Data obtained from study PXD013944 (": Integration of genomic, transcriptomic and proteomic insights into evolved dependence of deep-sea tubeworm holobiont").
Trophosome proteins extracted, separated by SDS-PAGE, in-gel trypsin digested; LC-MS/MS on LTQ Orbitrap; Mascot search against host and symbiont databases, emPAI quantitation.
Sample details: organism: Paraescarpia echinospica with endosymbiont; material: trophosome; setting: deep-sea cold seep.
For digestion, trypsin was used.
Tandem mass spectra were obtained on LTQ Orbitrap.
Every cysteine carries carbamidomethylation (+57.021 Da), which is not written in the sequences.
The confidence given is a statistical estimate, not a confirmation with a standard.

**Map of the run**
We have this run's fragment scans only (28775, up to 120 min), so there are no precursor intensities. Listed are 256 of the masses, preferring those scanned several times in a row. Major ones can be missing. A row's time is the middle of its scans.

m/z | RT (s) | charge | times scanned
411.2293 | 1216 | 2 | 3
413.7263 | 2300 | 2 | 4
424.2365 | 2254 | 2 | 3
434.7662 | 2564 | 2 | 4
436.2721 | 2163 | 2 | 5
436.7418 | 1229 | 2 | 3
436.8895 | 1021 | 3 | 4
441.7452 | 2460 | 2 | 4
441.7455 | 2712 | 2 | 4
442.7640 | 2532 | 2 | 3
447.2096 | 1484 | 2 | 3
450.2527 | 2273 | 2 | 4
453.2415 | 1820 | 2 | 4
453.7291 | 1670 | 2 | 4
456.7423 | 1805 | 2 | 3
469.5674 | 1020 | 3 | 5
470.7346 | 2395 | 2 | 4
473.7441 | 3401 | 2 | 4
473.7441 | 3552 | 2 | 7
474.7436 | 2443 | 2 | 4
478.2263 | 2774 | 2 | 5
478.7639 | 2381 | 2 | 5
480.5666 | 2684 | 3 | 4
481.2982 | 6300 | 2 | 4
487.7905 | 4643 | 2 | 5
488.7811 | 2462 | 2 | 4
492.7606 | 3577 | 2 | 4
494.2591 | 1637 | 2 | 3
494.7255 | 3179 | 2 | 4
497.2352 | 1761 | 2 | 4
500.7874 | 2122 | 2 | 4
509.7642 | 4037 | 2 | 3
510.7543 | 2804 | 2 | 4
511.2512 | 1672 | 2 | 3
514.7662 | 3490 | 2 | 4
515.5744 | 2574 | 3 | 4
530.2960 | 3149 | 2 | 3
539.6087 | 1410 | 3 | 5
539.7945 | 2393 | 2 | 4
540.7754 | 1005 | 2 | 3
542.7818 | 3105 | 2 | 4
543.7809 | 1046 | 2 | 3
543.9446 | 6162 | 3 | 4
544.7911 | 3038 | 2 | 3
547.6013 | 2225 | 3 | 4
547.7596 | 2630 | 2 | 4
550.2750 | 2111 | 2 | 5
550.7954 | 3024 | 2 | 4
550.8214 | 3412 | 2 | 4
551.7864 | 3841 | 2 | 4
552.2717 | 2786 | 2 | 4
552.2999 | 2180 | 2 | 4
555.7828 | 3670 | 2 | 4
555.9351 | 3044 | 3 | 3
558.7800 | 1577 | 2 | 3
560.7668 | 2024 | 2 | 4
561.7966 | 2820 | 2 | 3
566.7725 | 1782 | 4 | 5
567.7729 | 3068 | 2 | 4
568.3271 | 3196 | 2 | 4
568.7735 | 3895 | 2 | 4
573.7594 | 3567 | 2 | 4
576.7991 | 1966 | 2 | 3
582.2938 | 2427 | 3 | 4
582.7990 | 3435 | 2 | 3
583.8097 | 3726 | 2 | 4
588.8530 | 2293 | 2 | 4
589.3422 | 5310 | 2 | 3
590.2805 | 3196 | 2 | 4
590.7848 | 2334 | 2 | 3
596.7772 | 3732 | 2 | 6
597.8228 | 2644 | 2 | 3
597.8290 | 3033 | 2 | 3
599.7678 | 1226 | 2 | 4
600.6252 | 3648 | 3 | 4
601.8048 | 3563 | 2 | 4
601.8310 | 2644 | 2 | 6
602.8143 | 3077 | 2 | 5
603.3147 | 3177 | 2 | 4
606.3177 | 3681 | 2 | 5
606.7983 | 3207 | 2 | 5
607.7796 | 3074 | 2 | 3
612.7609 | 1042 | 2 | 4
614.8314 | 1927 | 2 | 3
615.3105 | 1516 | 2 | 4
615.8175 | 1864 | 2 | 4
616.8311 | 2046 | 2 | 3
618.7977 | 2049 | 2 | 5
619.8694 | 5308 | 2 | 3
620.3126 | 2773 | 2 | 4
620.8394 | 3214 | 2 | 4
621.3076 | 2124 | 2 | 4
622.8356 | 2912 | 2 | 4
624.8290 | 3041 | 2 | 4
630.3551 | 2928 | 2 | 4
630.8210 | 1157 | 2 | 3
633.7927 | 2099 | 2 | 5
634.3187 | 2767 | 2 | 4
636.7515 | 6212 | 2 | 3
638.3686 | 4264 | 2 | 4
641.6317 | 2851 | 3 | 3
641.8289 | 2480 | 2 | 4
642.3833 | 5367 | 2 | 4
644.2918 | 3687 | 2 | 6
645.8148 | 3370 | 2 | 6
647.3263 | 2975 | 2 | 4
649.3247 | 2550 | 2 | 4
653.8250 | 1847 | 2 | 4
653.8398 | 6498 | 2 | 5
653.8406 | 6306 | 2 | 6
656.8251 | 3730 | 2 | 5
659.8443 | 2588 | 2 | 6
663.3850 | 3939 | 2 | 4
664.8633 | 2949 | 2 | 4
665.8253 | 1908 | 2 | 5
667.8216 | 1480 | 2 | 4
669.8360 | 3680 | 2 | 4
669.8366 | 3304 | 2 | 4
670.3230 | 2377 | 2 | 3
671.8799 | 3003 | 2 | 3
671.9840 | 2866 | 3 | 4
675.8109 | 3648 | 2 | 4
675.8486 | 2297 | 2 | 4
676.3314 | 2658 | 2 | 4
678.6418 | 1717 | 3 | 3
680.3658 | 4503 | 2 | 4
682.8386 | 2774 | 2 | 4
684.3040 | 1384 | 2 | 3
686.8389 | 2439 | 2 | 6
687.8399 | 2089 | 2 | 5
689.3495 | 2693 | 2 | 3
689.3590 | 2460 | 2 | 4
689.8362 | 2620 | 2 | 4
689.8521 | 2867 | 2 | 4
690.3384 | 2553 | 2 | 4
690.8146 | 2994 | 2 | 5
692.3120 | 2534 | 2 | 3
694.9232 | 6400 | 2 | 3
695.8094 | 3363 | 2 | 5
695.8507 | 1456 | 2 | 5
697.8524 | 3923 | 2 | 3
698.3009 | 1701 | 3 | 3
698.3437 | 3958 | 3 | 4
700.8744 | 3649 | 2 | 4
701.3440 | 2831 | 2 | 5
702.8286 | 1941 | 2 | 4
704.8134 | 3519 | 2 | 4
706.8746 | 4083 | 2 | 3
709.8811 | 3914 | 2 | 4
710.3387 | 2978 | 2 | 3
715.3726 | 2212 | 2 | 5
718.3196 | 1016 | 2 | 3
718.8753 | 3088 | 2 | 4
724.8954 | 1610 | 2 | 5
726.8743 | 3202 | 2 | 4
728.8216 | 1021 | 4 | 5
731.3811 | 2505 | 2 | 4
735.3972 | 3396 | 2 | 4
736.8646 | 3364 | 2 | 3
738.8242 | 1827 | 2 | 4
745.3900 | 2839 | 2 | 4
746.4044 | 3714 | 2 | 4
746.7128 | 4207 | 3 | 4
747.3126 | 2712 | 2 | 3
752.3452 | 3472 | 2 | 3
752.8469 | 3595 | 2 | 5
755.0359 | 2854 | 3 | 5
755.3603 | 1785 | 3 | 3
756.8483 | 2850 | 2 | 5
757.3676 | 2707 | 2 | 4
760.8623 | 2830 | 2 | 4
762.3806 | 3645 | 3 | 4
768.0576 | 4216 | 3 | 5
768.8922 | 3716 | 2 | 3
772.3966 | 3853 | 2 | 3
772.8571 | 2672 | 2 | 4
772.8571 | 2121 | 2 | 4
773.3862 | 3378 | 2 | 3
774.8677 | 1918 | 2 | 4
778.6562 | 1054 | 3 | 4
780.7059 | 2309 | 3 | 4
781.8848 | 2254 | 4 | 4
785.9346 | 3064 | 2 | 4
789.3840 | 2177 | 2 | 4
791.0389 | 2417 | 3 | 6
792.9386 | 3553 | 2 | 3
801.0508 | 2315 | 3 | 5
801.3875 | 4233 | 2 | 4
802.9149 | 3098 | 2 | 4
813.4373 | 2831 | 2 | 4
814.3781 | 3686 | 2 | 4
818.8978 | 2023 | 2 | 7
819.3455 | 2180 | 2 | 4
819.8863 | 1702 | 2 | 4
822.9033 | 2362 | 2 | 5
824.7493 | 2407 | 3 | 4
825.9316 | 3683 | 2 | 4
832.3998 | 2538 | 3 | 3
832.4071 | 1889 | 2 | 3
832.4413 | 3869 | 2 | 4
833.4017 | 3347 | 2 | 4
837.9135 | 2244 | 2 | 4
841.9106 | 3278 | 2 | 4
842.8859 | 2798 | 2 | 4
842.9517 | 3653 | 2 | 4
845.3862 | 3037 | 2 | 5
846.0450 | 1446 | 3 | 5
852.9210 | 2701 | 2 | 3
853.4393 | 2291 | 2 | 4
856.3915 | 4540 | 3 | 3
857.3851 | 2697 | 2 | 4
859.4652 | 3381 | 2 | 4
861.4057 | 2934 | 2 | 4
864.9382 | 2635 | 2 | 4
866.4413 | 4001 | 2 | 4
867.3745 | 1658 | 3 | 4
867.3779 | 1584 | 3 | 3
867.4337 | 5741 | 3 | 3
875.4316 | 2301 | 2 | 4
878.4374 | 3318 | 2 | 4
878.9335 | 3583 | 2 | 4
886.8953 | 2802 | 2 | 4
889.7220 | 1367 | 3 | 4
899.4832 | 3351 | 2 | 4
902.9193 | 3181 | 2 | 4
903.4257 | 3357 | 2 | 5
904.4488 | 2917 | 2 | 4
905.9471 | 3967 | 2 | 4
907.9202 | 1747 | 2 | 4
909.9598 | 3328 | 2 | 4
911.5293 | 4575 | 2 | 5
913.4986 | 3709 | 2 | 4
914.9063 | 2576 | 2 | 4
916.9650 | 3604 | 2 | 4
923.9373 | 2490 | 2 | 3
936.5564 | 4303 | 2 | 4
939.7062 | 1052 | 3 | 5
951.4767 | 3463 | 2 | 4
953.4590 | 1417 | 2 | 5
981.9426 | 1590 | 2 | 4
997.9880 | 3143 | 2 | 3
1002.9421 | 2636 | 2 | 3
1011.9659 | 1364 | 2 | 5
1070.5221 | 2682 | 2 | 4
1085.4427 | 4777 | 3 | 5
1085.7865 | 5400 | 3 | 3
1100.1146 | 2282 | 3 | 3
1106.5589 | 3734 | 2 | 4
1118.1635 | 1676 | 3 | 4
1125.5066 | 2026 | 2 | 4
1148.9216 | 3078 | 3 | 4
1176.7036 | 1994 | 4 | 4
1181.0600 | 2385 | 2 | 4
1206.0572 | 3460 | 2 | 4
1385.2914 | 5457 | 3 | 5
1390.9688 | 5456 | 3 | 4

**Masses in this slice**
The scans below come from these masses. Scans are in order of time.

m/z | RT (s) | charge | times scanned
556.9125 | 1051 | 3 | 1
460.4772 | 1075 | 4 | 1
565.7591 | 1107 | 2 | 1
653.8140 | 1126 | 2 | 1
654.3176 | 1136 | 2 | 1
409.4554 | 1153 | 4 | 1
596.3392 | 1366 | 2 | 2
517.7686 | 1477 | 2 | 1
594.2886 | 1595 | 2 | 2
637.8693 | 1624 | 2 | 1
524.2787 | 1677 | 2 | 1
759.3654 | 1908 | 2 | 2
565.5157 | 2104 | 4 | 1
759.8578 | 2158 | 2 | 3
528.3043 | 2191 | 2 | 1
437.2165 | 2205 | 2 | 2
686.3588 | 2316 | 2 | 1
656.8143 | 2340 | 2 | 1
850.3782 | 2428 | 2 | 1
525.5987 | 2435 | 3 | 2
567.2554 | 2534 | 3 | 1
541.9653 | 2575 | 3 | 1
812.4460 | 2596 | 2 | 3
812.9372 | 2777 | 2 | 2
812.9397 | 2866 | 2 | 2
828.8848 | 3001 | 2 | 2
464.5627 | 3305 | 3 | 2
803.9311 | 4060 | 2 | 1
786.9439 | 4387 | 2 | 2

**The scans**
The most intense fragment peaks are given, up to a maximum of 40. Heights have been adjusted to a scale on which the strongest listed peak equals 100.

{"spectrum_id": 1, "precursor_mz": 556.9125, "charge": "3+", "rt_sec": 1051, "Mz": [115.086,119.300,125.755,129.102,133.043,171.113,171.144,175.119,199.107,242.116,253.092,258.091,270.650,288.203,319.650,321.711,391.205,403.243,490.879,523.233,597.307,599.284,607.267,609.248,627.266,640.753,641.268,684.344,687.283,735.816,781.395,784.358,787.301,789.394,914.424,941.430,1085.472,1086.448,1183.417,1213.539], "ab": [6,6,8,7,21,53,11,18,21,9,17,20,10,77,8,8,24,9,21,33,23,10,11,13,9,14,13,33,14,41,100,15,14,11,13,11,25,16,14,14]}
Assigned peaks: imm. C(cam) = 133.043; a(2) = 171.113; y(1) = 175.119; b(2) = 199.107; internal HD = 253.092; internal PC = 258.091; y(4)(2+) = 270.650; y(2) = 288.203; y(7)(2+) = 391.205; y(13)(3+) = 490.879; y(14)(3+) = 523.233; y(5) = 597.307; y(11)(2+) = 607.267; b(6) = 641.268; y(6) = 684.344; y(12)(2+) = 687.283; y(13)(2+) = 735.816; y(7) = 781.395; y(8) = 941.430; y(10) = 1085.472; y(11) = 1213.539
Candidate sequences: {"TPPCQGSCPSGHDIR": "high"}

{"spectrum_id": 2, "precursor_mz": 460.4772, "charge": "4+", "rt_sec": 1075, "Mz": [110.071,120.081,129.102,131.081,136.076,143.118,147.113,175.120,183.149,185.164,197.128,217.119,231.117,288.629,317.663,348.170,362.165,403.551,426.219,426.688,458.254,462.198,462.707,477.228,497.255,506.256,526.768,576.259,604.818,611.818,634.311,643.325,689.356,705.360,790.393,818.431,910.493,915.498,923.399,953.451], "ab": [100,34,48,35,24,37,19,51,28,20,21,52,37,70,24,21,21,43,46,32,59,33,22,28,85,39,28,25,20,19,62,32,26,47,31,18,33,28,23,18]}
Assigned peaks: imm. H = 110.071; imm. F = 120.081; y(1) = 175.120; b(4)(2+) = 231.117; b(5)(2+) = 288.629; y(5)(2+) = 317.663; b(6)(2+) = 362.165; y(3) = 426.219; b(7)(2+) = 426.688; y(8)(2+) = 458.254; b(8)(2+) = 462.198; y(4) = 497.255; b(5) = 576.259; y(5) = 634.311; y(6) = 705.360; y(7) = 818.431; y(8) = 915.498; b(8) = 923.399
Candidate sequences: {"HVSHDFEAPLAHAHNR via the M+1 peak": "high"}

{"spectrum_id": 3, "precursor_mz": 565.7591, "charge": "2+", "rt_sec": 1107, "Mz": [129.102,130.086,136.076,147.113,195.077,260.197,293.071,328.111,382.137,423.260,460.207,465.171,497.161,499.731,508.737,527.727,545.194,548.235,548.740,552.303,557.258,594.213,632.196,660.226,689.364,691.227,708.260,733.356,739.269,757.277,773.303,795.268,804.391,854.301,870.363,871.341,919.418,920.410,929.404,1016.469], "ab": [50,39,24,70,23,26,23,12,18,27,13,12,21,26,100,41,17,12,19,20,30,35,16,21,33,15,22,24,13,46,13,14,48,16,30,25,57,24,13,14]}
Assigned peaks: y(1)-H2O = 129.102; y(1)-NH3 = 130.086; imm. Y = 136.076; y(1) = 147.113; b(2)-NH3 = 195.077; y(2) = 260.197; internal PDD = 328.111; internal DHE = 382.137; y(3) = 423.260; y(7)(2+) = 460.207; internal PDDH = 465.171; internal DDHE = 497.161; y(8)-H2O(2+) = 499.731; y(8)(2+) = 508.737; y(4) = 552.303; internal PDDHE = 594.213; y(5) = 689.364; b(6)-NH3 = 691.227; b(6) = 708.260; internal PDDHEY = 757.277; y(6) = 804.391; b(7)-NH3 = 854.301; y(7) = 919.418; y(8) = 1016.469
Candidate sequences: {"NPDDHEYLK": "high"}

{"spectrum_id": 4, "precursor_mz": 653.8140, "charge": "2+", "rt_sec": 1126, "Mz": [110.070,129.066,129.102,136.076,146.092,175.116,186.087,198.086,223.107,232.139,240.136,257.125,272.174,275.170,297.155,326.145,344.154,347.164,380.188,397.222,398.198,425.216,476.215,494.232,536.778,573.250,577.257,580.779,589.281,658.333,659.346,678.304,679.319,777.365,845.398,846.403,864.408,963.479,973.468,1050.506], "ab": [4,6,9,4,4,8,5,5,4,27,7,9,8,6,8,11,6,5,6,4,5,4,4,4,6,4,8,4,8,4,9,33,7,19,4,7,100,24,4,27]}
Assigned peaks: b(2) = 129.066; y(1) = 175.116; internal GQ = 186.087; y(2) = 232.139; b(3) = 257.125; b(4)-H2O = 326.145; b(4) = 344.154; y(3) = 347.164; y(7)-H2O(2+) = 380.188; b(5)-H2O = 425.216; y(4) = 476.215; y(5) = 577.257; y(11)-H2O(2+) = 580.779; y(6) = 678.304; y(7) = 777.365; y(8)-H2O = 846.403; y(8) = 864.408; y(9) = 963.479; y(10) = 1050.506
Candidate sequences: {"AGQSVSVTTEDGR": "high"}

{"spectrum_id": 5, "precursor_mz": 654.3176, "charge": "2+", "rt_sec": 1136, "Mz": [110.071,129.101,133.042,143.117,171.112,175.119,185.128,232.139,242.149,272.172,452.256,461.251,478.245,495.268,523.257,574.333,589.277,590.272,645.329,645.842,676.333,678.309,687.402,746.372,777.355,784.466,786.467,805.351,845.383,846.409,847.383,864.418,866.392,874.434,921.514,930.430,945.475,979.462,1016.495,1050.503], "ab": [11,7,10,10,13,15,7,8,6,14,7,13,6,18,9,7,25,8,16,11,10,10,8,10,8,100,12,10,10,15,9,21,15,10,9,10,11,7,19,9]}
Assigned peaks: y(1) = 175.119; y(2) = 232.139; y(6) = 678.309; y(8)-H2O = 846.409; y(8)-NH3 = 847.383; y(8) = 864.418; y(9)-H2O = 945.475; y(10) = 1050.503
Candidate sequences: {"AGQSVSVTTEDGR via the M+1 peak": "fairly high"}

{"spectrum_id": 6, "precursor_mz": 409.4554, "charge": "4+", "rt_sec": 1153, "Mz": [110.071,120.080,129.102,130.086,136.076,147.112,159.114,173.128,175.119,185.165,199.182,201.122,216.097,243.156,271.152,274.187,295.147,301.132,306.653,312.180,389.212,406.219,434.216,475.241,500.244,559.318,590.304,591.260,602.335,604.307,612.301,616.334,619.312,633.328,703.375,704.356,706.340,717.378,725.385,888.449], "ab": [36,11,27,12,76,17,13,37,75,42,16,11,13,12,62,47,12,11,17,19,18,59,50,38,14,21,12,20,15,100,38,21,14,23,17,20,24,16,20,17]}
Assigned peaks: imm. H = 110.071; imm. Y = 136.076; y(1) = 175.119; internal SQ = 216.097; a(2) = 243.156; b(2) = 271.152; internal HY = 301.132; y(4)(2+) = 306.653; y(2) = 312.180; a(3) = 406.219; b(3) = 434.216; y(3) = 475.241; y(7)-NH3(2+) = 500.244; y(4) = 612.301; y(5) = 725.385; y(6) = 888.449
Candidate sequences: {"RNYPSQYLHYHR via the M+1 peak": "high"}

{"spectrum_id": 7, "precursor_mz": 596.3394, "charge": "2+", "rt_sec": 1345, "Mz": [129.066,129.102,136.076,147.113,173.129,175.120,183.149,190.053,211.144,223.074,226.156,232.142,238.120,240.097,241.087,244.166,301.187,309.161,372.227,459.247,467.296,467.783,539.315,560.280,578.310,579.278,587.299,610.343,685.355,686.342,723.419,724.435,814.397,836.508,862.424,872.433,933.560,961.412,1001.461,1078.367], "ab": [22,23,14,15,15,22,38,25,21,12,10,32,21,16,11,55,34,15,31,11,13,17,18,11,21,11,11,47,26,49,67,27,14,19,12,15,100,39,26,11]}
Assigned peaks: y(1) = 175.120; b(2)-H2O = 240.097; y(4) = 539.315; y(5) = 610.343; y(6) = 723.419; y(7) = 836.508; y(8) = 933.560
Candidate sequences: {"EQPILAHNLR via the M+1 peak": "high"}

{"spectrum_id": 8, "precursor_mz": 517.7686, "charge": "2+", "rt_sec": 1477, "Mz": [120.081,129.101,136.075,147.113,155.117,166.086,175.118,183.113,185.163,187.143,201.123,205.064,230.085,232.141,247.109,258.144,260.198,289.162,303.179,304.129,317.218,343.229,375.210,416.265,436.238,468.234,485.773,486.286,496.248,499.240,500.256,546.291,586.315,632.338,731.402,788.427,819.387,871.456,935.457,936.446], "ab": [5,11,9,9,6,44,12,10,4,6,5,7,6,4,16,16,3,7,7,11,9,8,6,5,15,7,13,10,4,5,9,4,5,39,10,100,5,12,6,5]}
Assigned peaks: y(1) = 175.118; b(2)-CH4SO = 183.113; internal M(ox)G = 205.064; y(2) = 232.141; b(2) = 247.109; y(3) = 303.179; b(3) = 304.129; y(4) = 416.265; y(9)-CH4SO(2+) = 436.238; y(9)(2+) = 468.234; y(6) = 632.338; y(7) = 731.402; y(8) = 788.427; y(9) = 935.457
Candidate sequences: {"VM(ox)GVDTLAGR": "high"}

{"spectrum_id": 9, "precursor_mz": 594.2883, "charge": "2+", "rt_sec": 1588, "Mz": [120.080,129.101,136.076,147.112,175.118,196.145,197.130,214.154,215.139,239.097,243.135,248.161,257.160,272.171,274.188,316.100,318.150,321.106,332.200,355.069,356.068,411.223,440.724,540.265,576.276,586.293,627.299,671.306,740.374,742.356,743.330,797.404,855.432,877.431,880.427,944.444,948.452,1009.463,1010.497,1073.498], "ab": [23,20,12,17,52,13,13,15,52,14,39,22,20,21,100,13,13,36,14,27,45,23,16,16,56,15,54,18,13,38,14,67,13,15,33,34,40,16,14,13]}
Assigned peaks: y(1)-H2O = 129.101; imm. Y = 136.076; y(1) = 147.112; a(2) = 215.139; b(2) = 243.135; y(2) = 248.161; internal M(ox)GI = 318.150; y(3) = 411.223; y(4) = 540.265; y(5) = 627.299; y(6) = 740.374; y(7) = 797.404; y(8) = 944.444; y(9) = 1073.498
Candidate sequences: {"IEM(ox)GISEYTK via the M+1 peak": "high"}

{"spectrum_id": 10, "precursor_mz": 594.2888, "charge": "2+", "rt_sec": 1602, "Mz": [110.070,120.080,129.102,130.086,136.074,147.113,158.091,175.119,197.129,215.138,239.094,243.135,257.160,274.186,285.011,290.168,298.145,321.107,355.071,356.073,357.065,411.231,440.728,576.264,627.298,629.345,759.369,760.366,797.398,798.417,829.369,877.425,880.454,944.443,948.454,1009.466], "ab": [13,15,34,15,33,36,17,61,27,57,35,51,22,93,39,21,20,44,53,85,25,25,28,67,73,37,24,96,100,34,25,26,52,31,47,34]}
Assigned peaks: y(1)-H2O = 129.102; y(1)-NH3 = 130.086; imm. Y = 136.074; y(1) = 147.113; a(2) = 215.138; b(2) = 243.135; y(3) = 411.231; y(5) = 627.298; y(7) = 797.398; y(8) = 944.443
Candidate sequences: {"IEM(ox)GISEYTK via the M+1 peak": "high"}

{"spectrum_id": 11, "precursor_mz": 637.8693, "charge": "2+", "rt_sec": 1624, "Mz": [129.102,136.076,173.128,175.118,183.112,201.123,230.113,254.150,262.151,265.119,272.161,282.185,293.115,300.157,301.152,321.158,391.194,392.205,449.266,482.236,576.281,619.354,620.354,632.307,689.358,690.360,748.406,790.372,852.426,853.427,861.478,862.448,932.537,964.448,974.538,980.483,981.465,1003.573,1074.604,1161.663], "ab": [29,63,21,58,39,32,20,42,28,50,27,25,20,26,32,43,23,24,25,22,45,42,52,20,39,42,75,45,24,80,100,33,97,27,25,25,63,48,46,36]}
Assigned peaks: y(1)-H2O = 129.102; a(2) = 173.128; b(2)-H2O = 183.112; b(2) = 201.123; internal SAA = 230.113; b(3)-H2O = 254.150; b(3) = 272.161; y(4) = 449.266; y(7) = 748.406; y(9) = 932.537; y(10) = 1003.573; y(11) = 1074.604; y(12) = 1161.663
Candidate sequences: {"LSAAAIEAVSSKK": "high"}

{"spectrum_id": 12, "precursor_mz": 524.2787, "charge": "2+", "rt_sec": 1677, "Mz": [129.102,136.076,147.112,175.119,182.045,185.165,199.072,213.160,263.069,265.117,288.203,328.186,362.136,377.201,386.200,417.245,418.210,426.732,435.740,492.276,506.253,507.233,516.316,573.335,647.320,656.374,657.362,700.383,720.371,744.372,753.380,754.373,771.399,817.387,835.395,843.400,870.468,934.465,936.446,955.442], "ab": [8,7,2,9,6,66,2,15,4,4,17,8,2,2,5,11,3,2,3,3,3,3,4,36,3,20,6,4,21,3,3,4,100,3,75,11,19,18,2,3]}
Assigned peaks: y(1) = 175.119; a(2) = 185.165; b(2) = 213.160; internal DM(ox) = 263.069; y(2) = 288.203; b(3) = 328.186; internal VDM(ox) = 362.136; y(3) = 417.245; parent-CH4SO(2+) = 492.276; y(4) = 516.316; y(5) = 573.335; y(6)-CH4SO = 656.374; y(6) = 720.371; y(7)-CH4SO = 771.399; y(7)-H2O = 817.387; y(7) = 835.395; y(8)-CH4SO = 870.468; y(8) = 934.465
Candidate sequences: {"IVDM(ox)GVELR": "high"}

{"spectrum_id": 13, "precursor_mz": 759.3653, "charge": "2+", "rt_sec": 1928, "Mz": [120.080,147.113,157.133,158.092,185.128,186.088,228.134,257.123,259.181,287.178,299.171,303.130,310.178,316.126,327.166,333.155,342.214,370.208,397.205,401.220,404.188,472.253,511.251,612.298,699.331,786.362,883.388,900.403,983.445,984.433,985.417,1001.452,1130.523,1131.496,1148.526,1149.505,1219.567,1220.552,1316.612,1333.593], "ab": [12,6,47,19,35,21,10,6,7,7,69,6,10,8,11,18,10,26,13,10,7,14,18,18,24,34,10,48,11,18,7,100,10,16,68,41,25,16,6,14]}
Assigned peaks: imm. F = 120.080; y(1) = 147.113; a(2) = 157.133; internal NA-CO = 158.092; b(2) = 185.128; internal NA = 186.088; internal LN = 228.134; b(3) = 299.171; internal TNS = 303.130; y(2) = 310.178; internal NAF = 333.155; a(4) = 342.214; b(4) = 370.208; y(3) = 397.205; y(4) = 511.251; y(5) = 612.298; y(6) = 699.331; y(7) = 786.362; y(8) = 900.403; y(9)-H2O = 983.445; y(9)-NH3 = 984.433; y(9) = 1001.452; y(10)-NH3 = 1131.496; y(10) = 1148.526; y(11) = 1219.567; y(12) = 1333.593
Candidate sequences: {"ALNAFTNSSTNSYK": "high"}

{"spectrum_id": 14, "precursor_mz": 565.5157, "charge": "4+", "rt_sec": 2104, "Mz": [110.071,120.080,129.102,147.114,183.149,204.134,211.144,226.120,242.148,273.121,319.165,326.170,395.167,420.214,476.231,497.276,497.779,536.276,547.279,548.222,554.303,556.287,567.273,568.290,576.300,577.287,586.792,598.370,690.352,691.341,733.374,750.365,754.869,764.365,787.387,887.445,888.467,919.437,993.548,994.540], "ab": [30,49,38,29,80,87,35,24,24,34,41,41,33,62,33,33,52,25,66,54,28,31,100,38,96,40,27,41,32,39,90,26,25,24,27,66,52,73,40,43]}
Assigned peaks: imm. H = 110.071; imm. F = 120.080; y(1)-H2O = 129.102; y(1) = 147.114; y(2) = 204.134; y(3) = 319.165; b(3) = 395.167; y(4) = 420.214; b(4)-H2O = 476.231; y(5) = 567.273; b(5)-H2O = 577.287; b(10)(2+) = 586.792; b(6)-H2O = 690.352; b(6)-NH3 = 691.341; b(14)-NH3(2+) = 764.365; b(8)-H2O = 888.467
Candidate sequences: {"EQHVTLPTHEVGESM(ox)FTDGK via the M+1 peak": "fairly high"}

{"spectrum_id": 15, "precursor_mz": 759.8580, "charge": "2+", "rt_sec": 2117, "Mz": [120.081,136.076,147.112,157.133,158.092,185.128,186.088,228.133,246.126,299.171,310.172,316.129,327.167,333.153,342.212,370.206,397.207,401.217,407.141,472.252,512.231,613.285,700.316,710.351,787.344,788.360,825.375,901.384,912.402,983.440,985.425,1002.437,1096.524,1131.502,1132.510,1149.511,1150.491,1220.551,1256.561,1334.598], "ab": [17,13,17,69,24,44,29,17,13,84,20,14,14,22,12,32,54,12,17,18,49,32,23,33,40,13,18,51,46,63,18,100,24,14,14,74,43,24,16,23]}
Against scan 13, the neutral mass is about 0.99 Da heavier. Shared peaks include that scan's b(2), b(3), b(4), y(1), y(2) and y(3). Shifted by that mass: scan 13's y(4) to 512.231, y(5) to 613.285, y(6) to 700.316, y(7) to 787.344, y(8) to 901.384.
Assigned peaks: imm. F = 120.081; imm. Y = 136.076; y(1) = 147.112; a(2) = 157.133; internal NA-CO = 158.092; b(2) = 185.128; internal NA = 186.088; internal LN = 228.133; b(3) = 299.171; y(2) = 310.172; internal NAF = 333.153; a(4) = 342.212; b(4) = 370.206; y(3) = 397.207; y(4) = 512.231; y(5) = 613.285; y(6) = 700.316; y(7) = 787.344; y(8) = 901.384; y(9)-NH3 = 985.425; y(9) = 1002.437; y(10)-H2O = 1131.502; y(10)-H2O 13C = 1132.510; y(10) = 1149.511; y(11) = 1220.551; y(12) = 1334.598
Candidate sequences: {"ALNAFTNSSTN(deam)SYK": "high"}

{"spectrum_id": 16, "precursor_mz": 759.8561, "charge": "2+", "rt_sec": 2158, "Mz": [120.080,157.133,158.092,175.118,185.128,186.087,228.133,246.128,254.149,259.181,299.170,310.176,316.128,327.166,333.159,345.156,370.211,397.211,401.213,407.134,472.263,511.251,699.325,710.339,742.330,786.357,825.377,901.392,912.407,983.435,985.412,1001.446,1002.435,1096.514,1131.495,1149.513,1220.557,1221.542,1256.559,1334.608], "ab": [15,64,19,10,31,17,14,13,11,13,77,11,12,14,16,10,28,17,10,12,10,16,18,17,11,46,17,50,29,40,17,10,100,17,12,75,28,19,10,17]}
Same precursor as scan 15. A modification may sit on another residue here, which would move the fragments between the two sites. Recurring here: scan 15's b(4), y(2), y(3), y(8), y(9), y(10), y(11) and y(12).
Assigned peaks: imm. F = 120.080; a(2) = 157.133; internal NA-CO = 158.092; b(2) = 185.128; internal NA = 186.087; internal LN = 228.133; b(3) = 299.170; y(2) = 310.176; b(4) = 370.211; y(3) = 397.211; y(4) = 511.251; y(6) = 699.325; y(7) = 786.357; y(8) = 901.392; y(9)-NH3 = 985.412; y(9) = 1002.435; y(10)-H2O = 1131.495; y(10) = 1149.513; y(11) = 1220.557; y(12) = 1334.608
Candidate sequences: {"ALNAFTN(deam)SSTNSYK": "high"}

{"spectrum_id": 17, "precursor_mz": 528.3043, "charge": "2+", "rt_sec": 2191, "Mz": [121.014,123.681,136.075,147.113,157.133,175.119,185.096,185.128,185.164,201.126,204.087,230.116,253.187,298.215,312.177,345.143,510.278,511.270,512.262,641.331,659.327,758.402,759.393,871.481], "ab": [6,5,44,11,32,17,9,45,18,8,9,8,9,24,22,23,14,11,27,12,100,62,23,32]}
Assigned peaks: a(2) = 157.133; y(1) = 175.119; b(2) = 185.128; b(3) = 298.215; y(2) = 312.177; y(4) = 512.262; y(5) = 659.327; y(6) = 758.402; y(7) = 871.481
Candidate sequences: {"ALLVFAEHR": "low", "ALIVFAEHR": "low"}

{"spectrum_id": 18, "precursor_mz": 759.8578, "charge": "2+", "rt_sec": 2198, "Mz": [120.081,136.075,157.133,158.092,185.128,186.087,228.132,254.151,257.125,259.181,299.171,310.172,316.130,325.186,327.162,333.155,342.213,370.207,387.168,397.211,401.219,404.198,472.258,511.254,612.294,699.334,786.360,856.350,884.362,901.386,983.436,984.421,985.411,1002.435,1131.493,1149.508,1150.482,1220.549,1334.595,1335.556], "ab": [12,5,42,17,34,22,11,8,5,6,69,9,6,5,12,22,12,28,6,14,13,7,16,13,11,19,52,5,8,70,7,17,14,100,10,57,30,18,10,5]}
The same precursor as scan 15. A modification may sit on another residue here, which would move the fragments between the two sites. Shared peaks include scan 15's b(4), y(2), y(3), y(8), y(9), y(10), y(11) and y(12).
Assigned peaks: imm. F = 120.081; imm. Y = 136.075; a(2) = 157.133; internal NA-CO = 158.092; b(2) = 185.128; internal NA = 186.087; internal LN = 228.132; b(3) = 299.171; y(2) = 310.172; internal NAF = 333.155; a(4) = 342.213; b(4) = 370.207; y(3) = 397.211; y(4) = 511.254; y(5) = 612.294; y(6) = 699.334; y(7) = 786.360; y(8)-NH3 = 884.362; y(8) = 901.386; y(9)-H2O = 984.421; y(9)-NH3 = 985.411; y(9) = 1002.435; y(10)-H2O = 1131.493; y(10) = 1149.508; y(11) = 1220.549; y(12) = 1334.595
Candidate sequences: {"ALNAFTN(deam)SSTNSYK": "high"}

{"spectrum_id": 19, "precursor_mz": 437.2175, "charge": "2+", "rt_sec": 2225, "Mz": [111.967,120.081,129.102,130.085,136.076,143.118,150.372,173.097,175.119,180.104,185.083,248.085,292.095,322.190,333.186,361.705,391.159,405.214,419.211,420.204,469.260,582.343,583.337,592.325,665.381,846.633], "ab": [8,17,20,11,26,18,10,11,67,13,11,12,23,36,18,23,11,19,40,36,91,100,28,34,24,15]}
Assigned peaks: imm. F = 120.081; y(1) = 175.119; b(3) = 292.095; y(2) = 322.190; y(3) = 469.260; y(4) = 582.343; y(5)-CH4SO = 665.381
Candidate sequences: {"SGM(ox)IFFR": "fairly high"}

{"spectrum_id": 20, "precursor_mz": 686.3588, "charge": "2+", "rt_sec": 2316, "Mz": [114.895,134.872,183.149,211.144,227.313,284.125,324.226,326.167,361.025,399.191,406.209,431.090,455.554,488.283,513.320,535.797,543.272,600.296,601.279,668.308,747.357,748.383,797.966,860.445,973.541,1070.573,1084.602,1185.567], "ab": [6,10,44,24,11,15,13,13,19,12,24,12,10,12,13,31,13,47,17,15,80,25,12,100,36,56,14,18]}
Assigned peaks: internal PI-CO = 183.149; internal PI = 211.144; b(3)-H2O = 284.125; b(4) = 399.191; y(3) = 406.209; y(9)(2+) = 535.797; y(4) = 543.272; y(5) = 600.296; y(6) = 747.357; y(7) = 860.445; y(8) = 973.541; y(9) = 1070.573
Candidate sequences: {"VSDPIIFGHCVK": "high"}

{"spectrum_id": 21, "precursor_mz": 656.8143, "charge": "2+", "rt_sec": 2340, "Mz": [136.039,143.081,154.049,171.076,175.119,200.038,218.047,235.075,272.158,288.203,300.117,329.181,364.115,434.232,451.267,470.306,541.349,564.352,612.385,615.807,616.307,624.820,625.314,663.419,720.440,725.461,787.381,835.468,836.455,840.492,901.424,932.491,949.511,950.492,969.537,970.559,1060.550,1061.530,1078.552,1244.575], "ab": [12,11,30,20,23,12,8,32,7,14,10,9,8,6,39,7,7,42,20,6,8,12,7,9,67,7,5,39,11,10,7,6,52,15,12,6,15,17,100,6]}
Assigned peaks: b(2)-CH4SO = 171.076; y(1) = 175.119; b(2) = 235.075; y(2) = 288.203; b(3)-CH4SO = 300.117; b(3) = 364.115; y(3) = 451.267; y(4) = 564.352; y(5) = 663.419; y(6) = 720.440; y(7) = 835.468; y(8)-NH3 = 932.491; y(8) = 949.511; y(9)-H2O = 1060.550; y(9)-NH3 = 1061.530; y(9) = 1078.552
Candidate sequences: {"SM(ox)ENDGVIYLR": "high"}

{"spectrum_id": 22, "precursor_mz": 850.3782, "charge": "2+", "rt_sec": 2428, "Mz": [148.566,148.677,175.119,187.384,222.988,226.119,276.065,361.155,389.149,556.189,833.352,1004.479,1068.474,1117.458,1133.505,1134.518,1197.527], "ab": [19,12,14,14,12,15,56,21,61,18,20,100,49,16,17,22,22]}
Assigned peaks: y(1) = 175.119; b(2) = 276.065; a(3) = 361.155; b(3) = 389.149; y(9)-CH4SO = 1004.479; y(9) = 1068.474; y(10) = 1197.527
Candidate sequences: {"CDILEPATM(ox)QGYER via the M+1 peak": "fairly high"}

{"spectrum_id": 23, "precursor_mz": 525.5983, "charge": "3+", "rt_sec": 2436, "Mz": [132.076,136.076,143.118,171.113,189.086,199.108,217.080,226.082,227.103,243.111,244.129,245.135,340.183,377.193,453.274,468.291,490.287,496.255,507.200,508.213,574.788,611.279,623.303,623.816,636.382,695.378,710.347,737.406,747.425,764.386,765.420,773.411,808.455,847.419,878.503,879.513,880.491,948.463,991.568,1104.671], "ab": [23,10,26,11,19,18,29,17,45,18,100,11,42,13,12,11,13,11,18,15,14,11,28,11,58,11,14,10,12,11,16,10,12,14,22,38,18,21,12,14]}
Assigned peaks: imm. Y = 136.076; a(2) = 189.086; b(2) = 217.080; y(4) = 496.255; y(10)(2+) = 574.788; y(5) = 611.279; y(11)(2+) = 623.303; y(6) = 710.347; y(7) = 847.419; y(8) = 948.463
Candidate sequences: {"SEIPSITHVDYSAR": "high"}

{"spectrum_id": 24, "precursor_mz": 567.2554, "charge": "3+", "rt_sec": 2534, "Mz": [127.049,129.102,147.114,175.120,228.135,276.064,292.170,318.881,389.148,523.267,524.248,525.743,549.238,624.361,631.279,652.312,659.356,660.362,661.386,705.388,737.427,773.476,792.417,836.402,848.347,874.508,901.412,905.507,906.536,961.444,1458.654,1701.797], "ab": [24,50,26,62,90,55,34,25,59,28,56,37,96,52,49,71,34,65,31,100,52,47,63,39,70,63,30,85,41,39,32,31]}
Assigned peaks: y(1) = 175.120; b(2) = 276.064; b(3) = 389.148; y(4) = 524.248; y(9)-H2O(2+) = 525.743; b(5) = 631.279; y(5) = 652.312
Candidate sequences: {"CDILEPATM(ox)QGYER via the M+1 peak": "fairly high"}

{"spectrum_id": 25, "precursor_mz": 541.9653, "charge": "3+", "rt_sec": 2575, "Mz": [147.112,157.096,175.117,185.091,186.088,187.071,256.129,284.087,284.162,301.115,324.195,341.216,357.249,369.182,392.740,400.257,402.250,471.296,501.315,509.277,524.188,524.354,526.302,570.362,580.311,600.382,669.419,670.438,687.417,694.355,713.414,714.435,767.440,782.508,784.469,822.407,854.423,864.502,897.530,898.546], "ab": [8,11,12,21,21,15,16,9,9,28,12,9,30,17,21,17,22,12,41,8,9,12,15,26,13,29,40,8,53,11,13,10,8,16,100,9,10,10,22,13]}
Assigned peaks: internal PS-CO = 157.096; y(1) = 175.117; internal PS = 185.091; internal AN = 186.088; internal GE = 187.071; internal PSV = 284.162; b(3)-NH3 = 324.195; b(3) = 341.216; y(7)(2+) = 392.740; y(3) = 402.250; y(4) = 501.315; b(5)-NH3 = 509.277; b(5) = 526.302; b(6)-NH3 = 580.311; y(5) = 600.382; y(6) = 687.417; b(8)-NH3 = 694.355; y(7)-NH3 = 767.440; y(7) = 784.469; b(9)-H2O = 822.407
Candidate sequences: {"QIVANAGGEPSVVLNR": "high"}

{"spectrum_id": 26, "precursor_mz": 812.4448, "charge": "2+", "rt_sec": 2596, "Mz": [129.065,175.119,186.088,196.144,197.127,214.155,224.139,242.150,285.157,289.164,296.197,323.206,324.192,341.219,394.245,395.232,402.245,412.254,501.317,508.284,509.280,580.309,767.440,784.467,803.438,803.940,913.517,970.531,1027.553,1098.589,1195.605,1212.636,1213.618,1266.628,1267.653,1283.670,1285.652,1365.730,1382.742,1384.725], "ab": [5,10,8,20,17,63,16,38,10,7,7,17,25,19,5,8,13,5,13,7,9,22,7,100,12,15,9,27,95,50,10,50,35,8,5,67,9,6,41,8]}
The same neutral mass as scan 25, at another charge and at about the same time. Recurring here: scan 25's b(3), y(1), y(3), y(4) and y(7).
Assigned peaks: internal AG = 129.065; y(1) = 175.119; internal AN = 186.088; a(2) = 214.155; b(2)-H2O = 224.139; b(2) = 242.150; internal VAN = 285.157; y(2) = 289.164; b(3)-H2O = 323.206; b(3)-NH3 = 324.192; b(3) = 341.219; b(4)-H2O = 394.245; b(4)-NH3 = 395.232; y(3) = 402.245; b(4) = 412.254; y(4) = 501.317; b(5)-H2O = 508.284; b(6)-NH3 = 580.309; y(7)-NH3 = 767.440; y(7) = 784.467; parent-H2O(2+) = 803.438; parent-H2O(2+) 13C = 803.940; y(8) = 913.517; y(9) = 970.531; y(10) = 1027.553; y(11) = 1098.589; y(12)-NH3 = 1195.605; y(12) = 1212.636; y(13) = 1283.670; y(14) = 1382.742
Candidate sequences: {"QIVANAGGEPSVVLNR": "high"}

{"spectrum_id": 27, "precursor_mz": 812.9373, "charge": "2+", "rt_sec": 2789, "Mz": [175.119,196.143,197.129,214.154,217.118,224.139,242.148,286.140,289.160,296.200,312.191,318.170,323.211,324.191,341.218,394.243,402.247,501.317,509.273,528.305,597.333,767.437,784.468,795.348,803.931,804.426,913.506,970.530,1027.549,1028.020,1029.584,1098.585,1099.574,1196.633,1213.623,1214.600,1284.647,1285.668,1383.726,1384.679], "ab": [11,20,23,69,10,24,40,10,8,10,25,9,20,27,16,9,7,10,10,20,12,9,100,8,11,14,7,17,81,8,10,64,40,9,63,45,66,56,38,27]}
Compared with scan 26, the neutral mass is about 0.99 Da heavier. Shared peaks include scan 26's y(2), y(3), y(4), y(7), y(8), y(9), y(10) and y(11). Moved by the same mass: scan 26's y(12) to 1213.623, y(13) to 1284.647, y(14) to 1383.726.
Assigned peaks: y(1) = 175.119; a(2) = 214.154; b(2)-H2O = 224.139; b(2) = 242.148; internal VAN(deam) = 286.140; y(2) = 289.160; b(3)-H2O = 323.211; b(3)-NH3 = 324.191; b(3) = 341.218; b(4)-H2O = 394.243; y(3) = 402.247; y(4) = 501.317; b(5)-H2O = 509.273; y(7)-NH3 = 767.437; y(7) = 784.468; parent-H2O(2+) = 803.931; parent-NH3(2+) = 804.426; y(8) = 913.506; y(9) = 970.530; y(10) = 1027.549; y(11) = 1098.585; y(12) = 1213.623; y(13) = 1284.647; y(14) = 1383.726
Candidate sequences: {"QIVAN(deam)AGGEPSVVLNR": "high"}

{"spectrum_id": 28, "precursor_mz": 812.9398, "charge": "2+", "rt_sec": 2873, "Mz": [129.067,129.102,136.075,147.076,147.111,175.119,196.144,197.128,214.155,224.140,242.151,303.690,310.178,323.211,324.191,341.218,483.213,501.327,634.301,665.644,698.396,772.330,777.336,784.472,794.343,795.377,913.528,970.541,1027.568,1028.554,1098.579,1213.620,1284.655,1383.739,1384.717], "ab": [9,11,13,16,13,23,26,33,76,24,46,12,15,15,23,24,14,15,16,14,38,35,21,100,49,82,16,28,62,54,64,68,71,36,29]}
Same precursor as scan 27. Recurring here: scan 27's y(7), y(8), y(9), y(10), y(11), y(12), y(13) and y(14).
Assigned peaks: internal AG = 129.067; y(1) = 175.119; a(2) = 214.155; b(2)-H2O = 224.140; b(2) = 242.151; b(3)-H2O = 323.211; b(3)-NH3 = 324.191; b(3) = 341.218; y(4) = 501.327; y(7) = 784.472; y(8) = 913.528; y(9) = 970.541; y(10) = 1027.568; y(11) = 1098.579; y(12) = 1213.620; y(13) = 1284.655; y(14) = 1383.739
Candidate sequences: {"QIVAN(deam)AGGEPSVVLNR": "high"}

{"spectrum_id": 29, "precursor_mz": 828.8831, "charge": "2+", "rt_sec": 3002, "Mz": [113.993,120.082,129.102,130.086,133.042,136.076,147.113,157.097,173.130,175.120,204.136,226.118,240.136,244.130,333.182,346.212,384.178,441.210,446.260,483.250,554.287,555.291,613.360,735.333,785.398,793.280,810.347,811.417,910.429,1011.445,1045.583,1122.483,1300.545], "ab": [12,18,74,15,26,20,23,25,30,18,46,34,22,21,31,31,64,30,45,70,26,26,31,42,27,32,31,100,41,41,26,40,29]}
Assigned peaks: a(2) = 129.102; y(1)-NH3 = 130.086; imm. C(cam) = 133.042; imm. Y = 136.076; y(1) = 147.113; b(2) = 157.097; y(2) = 204.136; b(3)-H2O = 226.118; b(3) = 244.130; y(3) = 333.182; y(4) = 446.260; y(8) = 910.429; y(9) = 1011.445; y(10)-NH3 = 1122.483
Candidate sequences: {"GVSLCQTGDEYLEGK via the M+1 peak": "high"}

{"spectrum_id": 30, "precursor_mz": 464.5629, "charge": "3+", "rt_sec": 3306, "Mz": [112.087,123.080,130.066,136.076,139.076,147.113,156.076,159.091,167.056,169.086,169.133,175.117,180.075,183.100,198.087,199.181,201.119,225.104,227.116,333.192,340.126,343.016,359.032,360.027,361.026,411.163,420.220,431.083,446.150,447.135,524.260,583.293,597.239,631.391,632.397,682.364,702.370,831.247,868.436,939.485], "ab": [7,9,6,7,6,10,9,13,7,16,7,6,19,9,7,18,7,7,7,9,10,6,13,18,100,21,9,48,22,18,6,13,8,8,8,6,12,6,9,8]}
Assigned peaks: imm. Y = 136.076; y(1) = 147.113; imm. W = 159.091; y(2) = 333.192; y(3) = 420.220; y(4) = 583.293; y(5) = 682.364; y(6) = 868.436; y(7) = 939.485
Candidate sequences: {"LDSHAWVYSWK": "high"}

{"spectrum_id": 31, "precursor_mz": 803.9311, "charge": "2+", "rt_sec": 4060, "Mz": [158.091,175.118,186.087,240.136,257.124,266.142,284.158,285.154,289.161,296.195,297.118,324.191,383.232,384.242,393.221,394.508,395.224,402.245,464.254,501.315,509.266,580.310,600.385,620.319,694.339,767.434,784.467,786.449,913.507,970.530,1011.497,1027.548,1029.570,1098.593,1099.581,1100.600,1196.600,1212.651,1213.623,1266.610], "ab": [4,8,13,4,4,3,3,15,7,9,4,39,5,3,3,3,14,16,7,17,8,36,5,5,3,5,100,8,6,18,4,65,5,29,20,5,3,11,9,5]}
Relative to scan 25, the neutral mass is about 17.03 Da lighter. Recurring here: scan 25's y(1), y(3), y(4), y(5) and y(7). Moved by the same mass: that scan's b(3) to 324.191, b(5) to 509.266.
Assigned peaks: y(1)-NH3 = 158.091; y(1) = 175.118; internal AN = 186.087; internal ANA = 257.124; internal PSV = 284.158; internal VAN = 285.154; y(2) = 289.161; a(3) = 296.195; b(3) = 324.191; b(4) = 395.224; y(3) = 402.245; y(4) = 501.315; b(5) = 509.266; b(6) = 580.310; y(5) = 600.385; b(8) = 694.339; y(7)-NH3 = 767.434; y(7) = 784.467; y(8) = 913.507; y(9) = 970.530; y(10) = 1027.548; y(11) = 1098.593; y(12) = 1212.651
Candidate sequences: {"(pyro)-QIVANAGGEPSVVLNR": "high"}

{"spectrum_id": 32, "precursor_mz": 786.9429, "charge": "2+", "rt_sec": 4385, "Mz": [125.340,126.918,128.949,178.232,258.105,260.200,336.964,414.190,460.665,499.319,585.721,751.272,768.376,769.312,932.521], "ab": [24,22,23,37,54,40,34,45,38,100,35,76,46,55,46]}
Assigned peaks: b(3) = 258.105; y(2) = 260.200; y(5) = 499.319; y(10) = 932.521
Candidate sequences: {"EAGIVGLGGATFPAAIK via the M+1 peak": "low"}

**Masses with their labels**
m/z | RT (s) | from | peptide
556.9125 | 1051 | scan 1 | TPPCQGSCPSGHDIR
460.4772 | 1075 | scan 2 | HVSHDFEAPLAHAHNR via the M+1 peak
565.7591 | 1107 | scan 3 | NPDDHEYLK
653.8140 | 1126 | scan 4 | AGQSVSVTTEDGR
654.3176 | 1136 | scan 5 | AGQSVSVTTEDGR via the M+1 peak
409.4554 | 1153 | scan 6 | RNYPSQYLHYHR via the M+1 peak
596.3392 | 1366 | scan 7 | EQPILAHNLR via the M+1 peak
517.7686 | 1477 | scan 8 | VM(ox)GVDTLAGR
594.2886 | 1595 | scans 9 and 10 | IEM(ox)GISEYTK via the M+1 peak
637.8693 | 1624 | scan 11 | LSAAAIEAVSSKK
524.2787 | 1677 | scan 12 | IVDM(ox)GVELR
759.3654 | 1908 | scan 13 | ALNAFTNSSTNSYK
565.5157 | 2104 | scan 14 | EQHVTLPTHEVGESM(ox)FTDGK via the M+1 peak
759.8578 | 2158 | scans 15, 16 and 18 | ALNAFTNSSTN(deam)SYK
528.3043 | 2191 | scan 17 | ALLVFAEHR (I or L uncertain)
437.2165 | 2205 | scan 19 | SGM(ox)IFFR
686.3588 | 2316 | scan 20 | VSDPIIFGHCVK
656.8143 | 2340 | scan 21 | SM(ox)ENDGVIYLR
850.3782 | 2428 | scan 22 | CDILEPATM(ox)QGYER via the M+1 peak
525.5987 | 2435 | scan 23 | SEIPSITHVDYSAR
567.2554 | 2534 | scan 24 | CDILEPATM(ox)QGYER via the M+1 peak
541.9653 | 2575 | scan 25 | QIVANAGGEPSVVLNR
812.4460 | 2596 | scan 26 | QIVANAGGEPSVVLNR
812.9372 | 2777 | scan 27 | QIVAN(deam)AGGEPSVVLNR
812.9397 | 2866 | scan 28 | QIVAN(deam)AGGEPSVVLNR
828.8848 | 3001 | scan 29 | GVSLCQTGDEYLEGK via the M+1 peak
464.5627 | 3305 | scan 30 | LDSHAWVYSWK
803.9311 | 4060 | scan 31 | (pyro)-QIVANAGGEPSVVLNR
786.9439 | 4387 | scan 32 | EAGIVGLGGATFPAAIK via the M+1 peak (uncertain)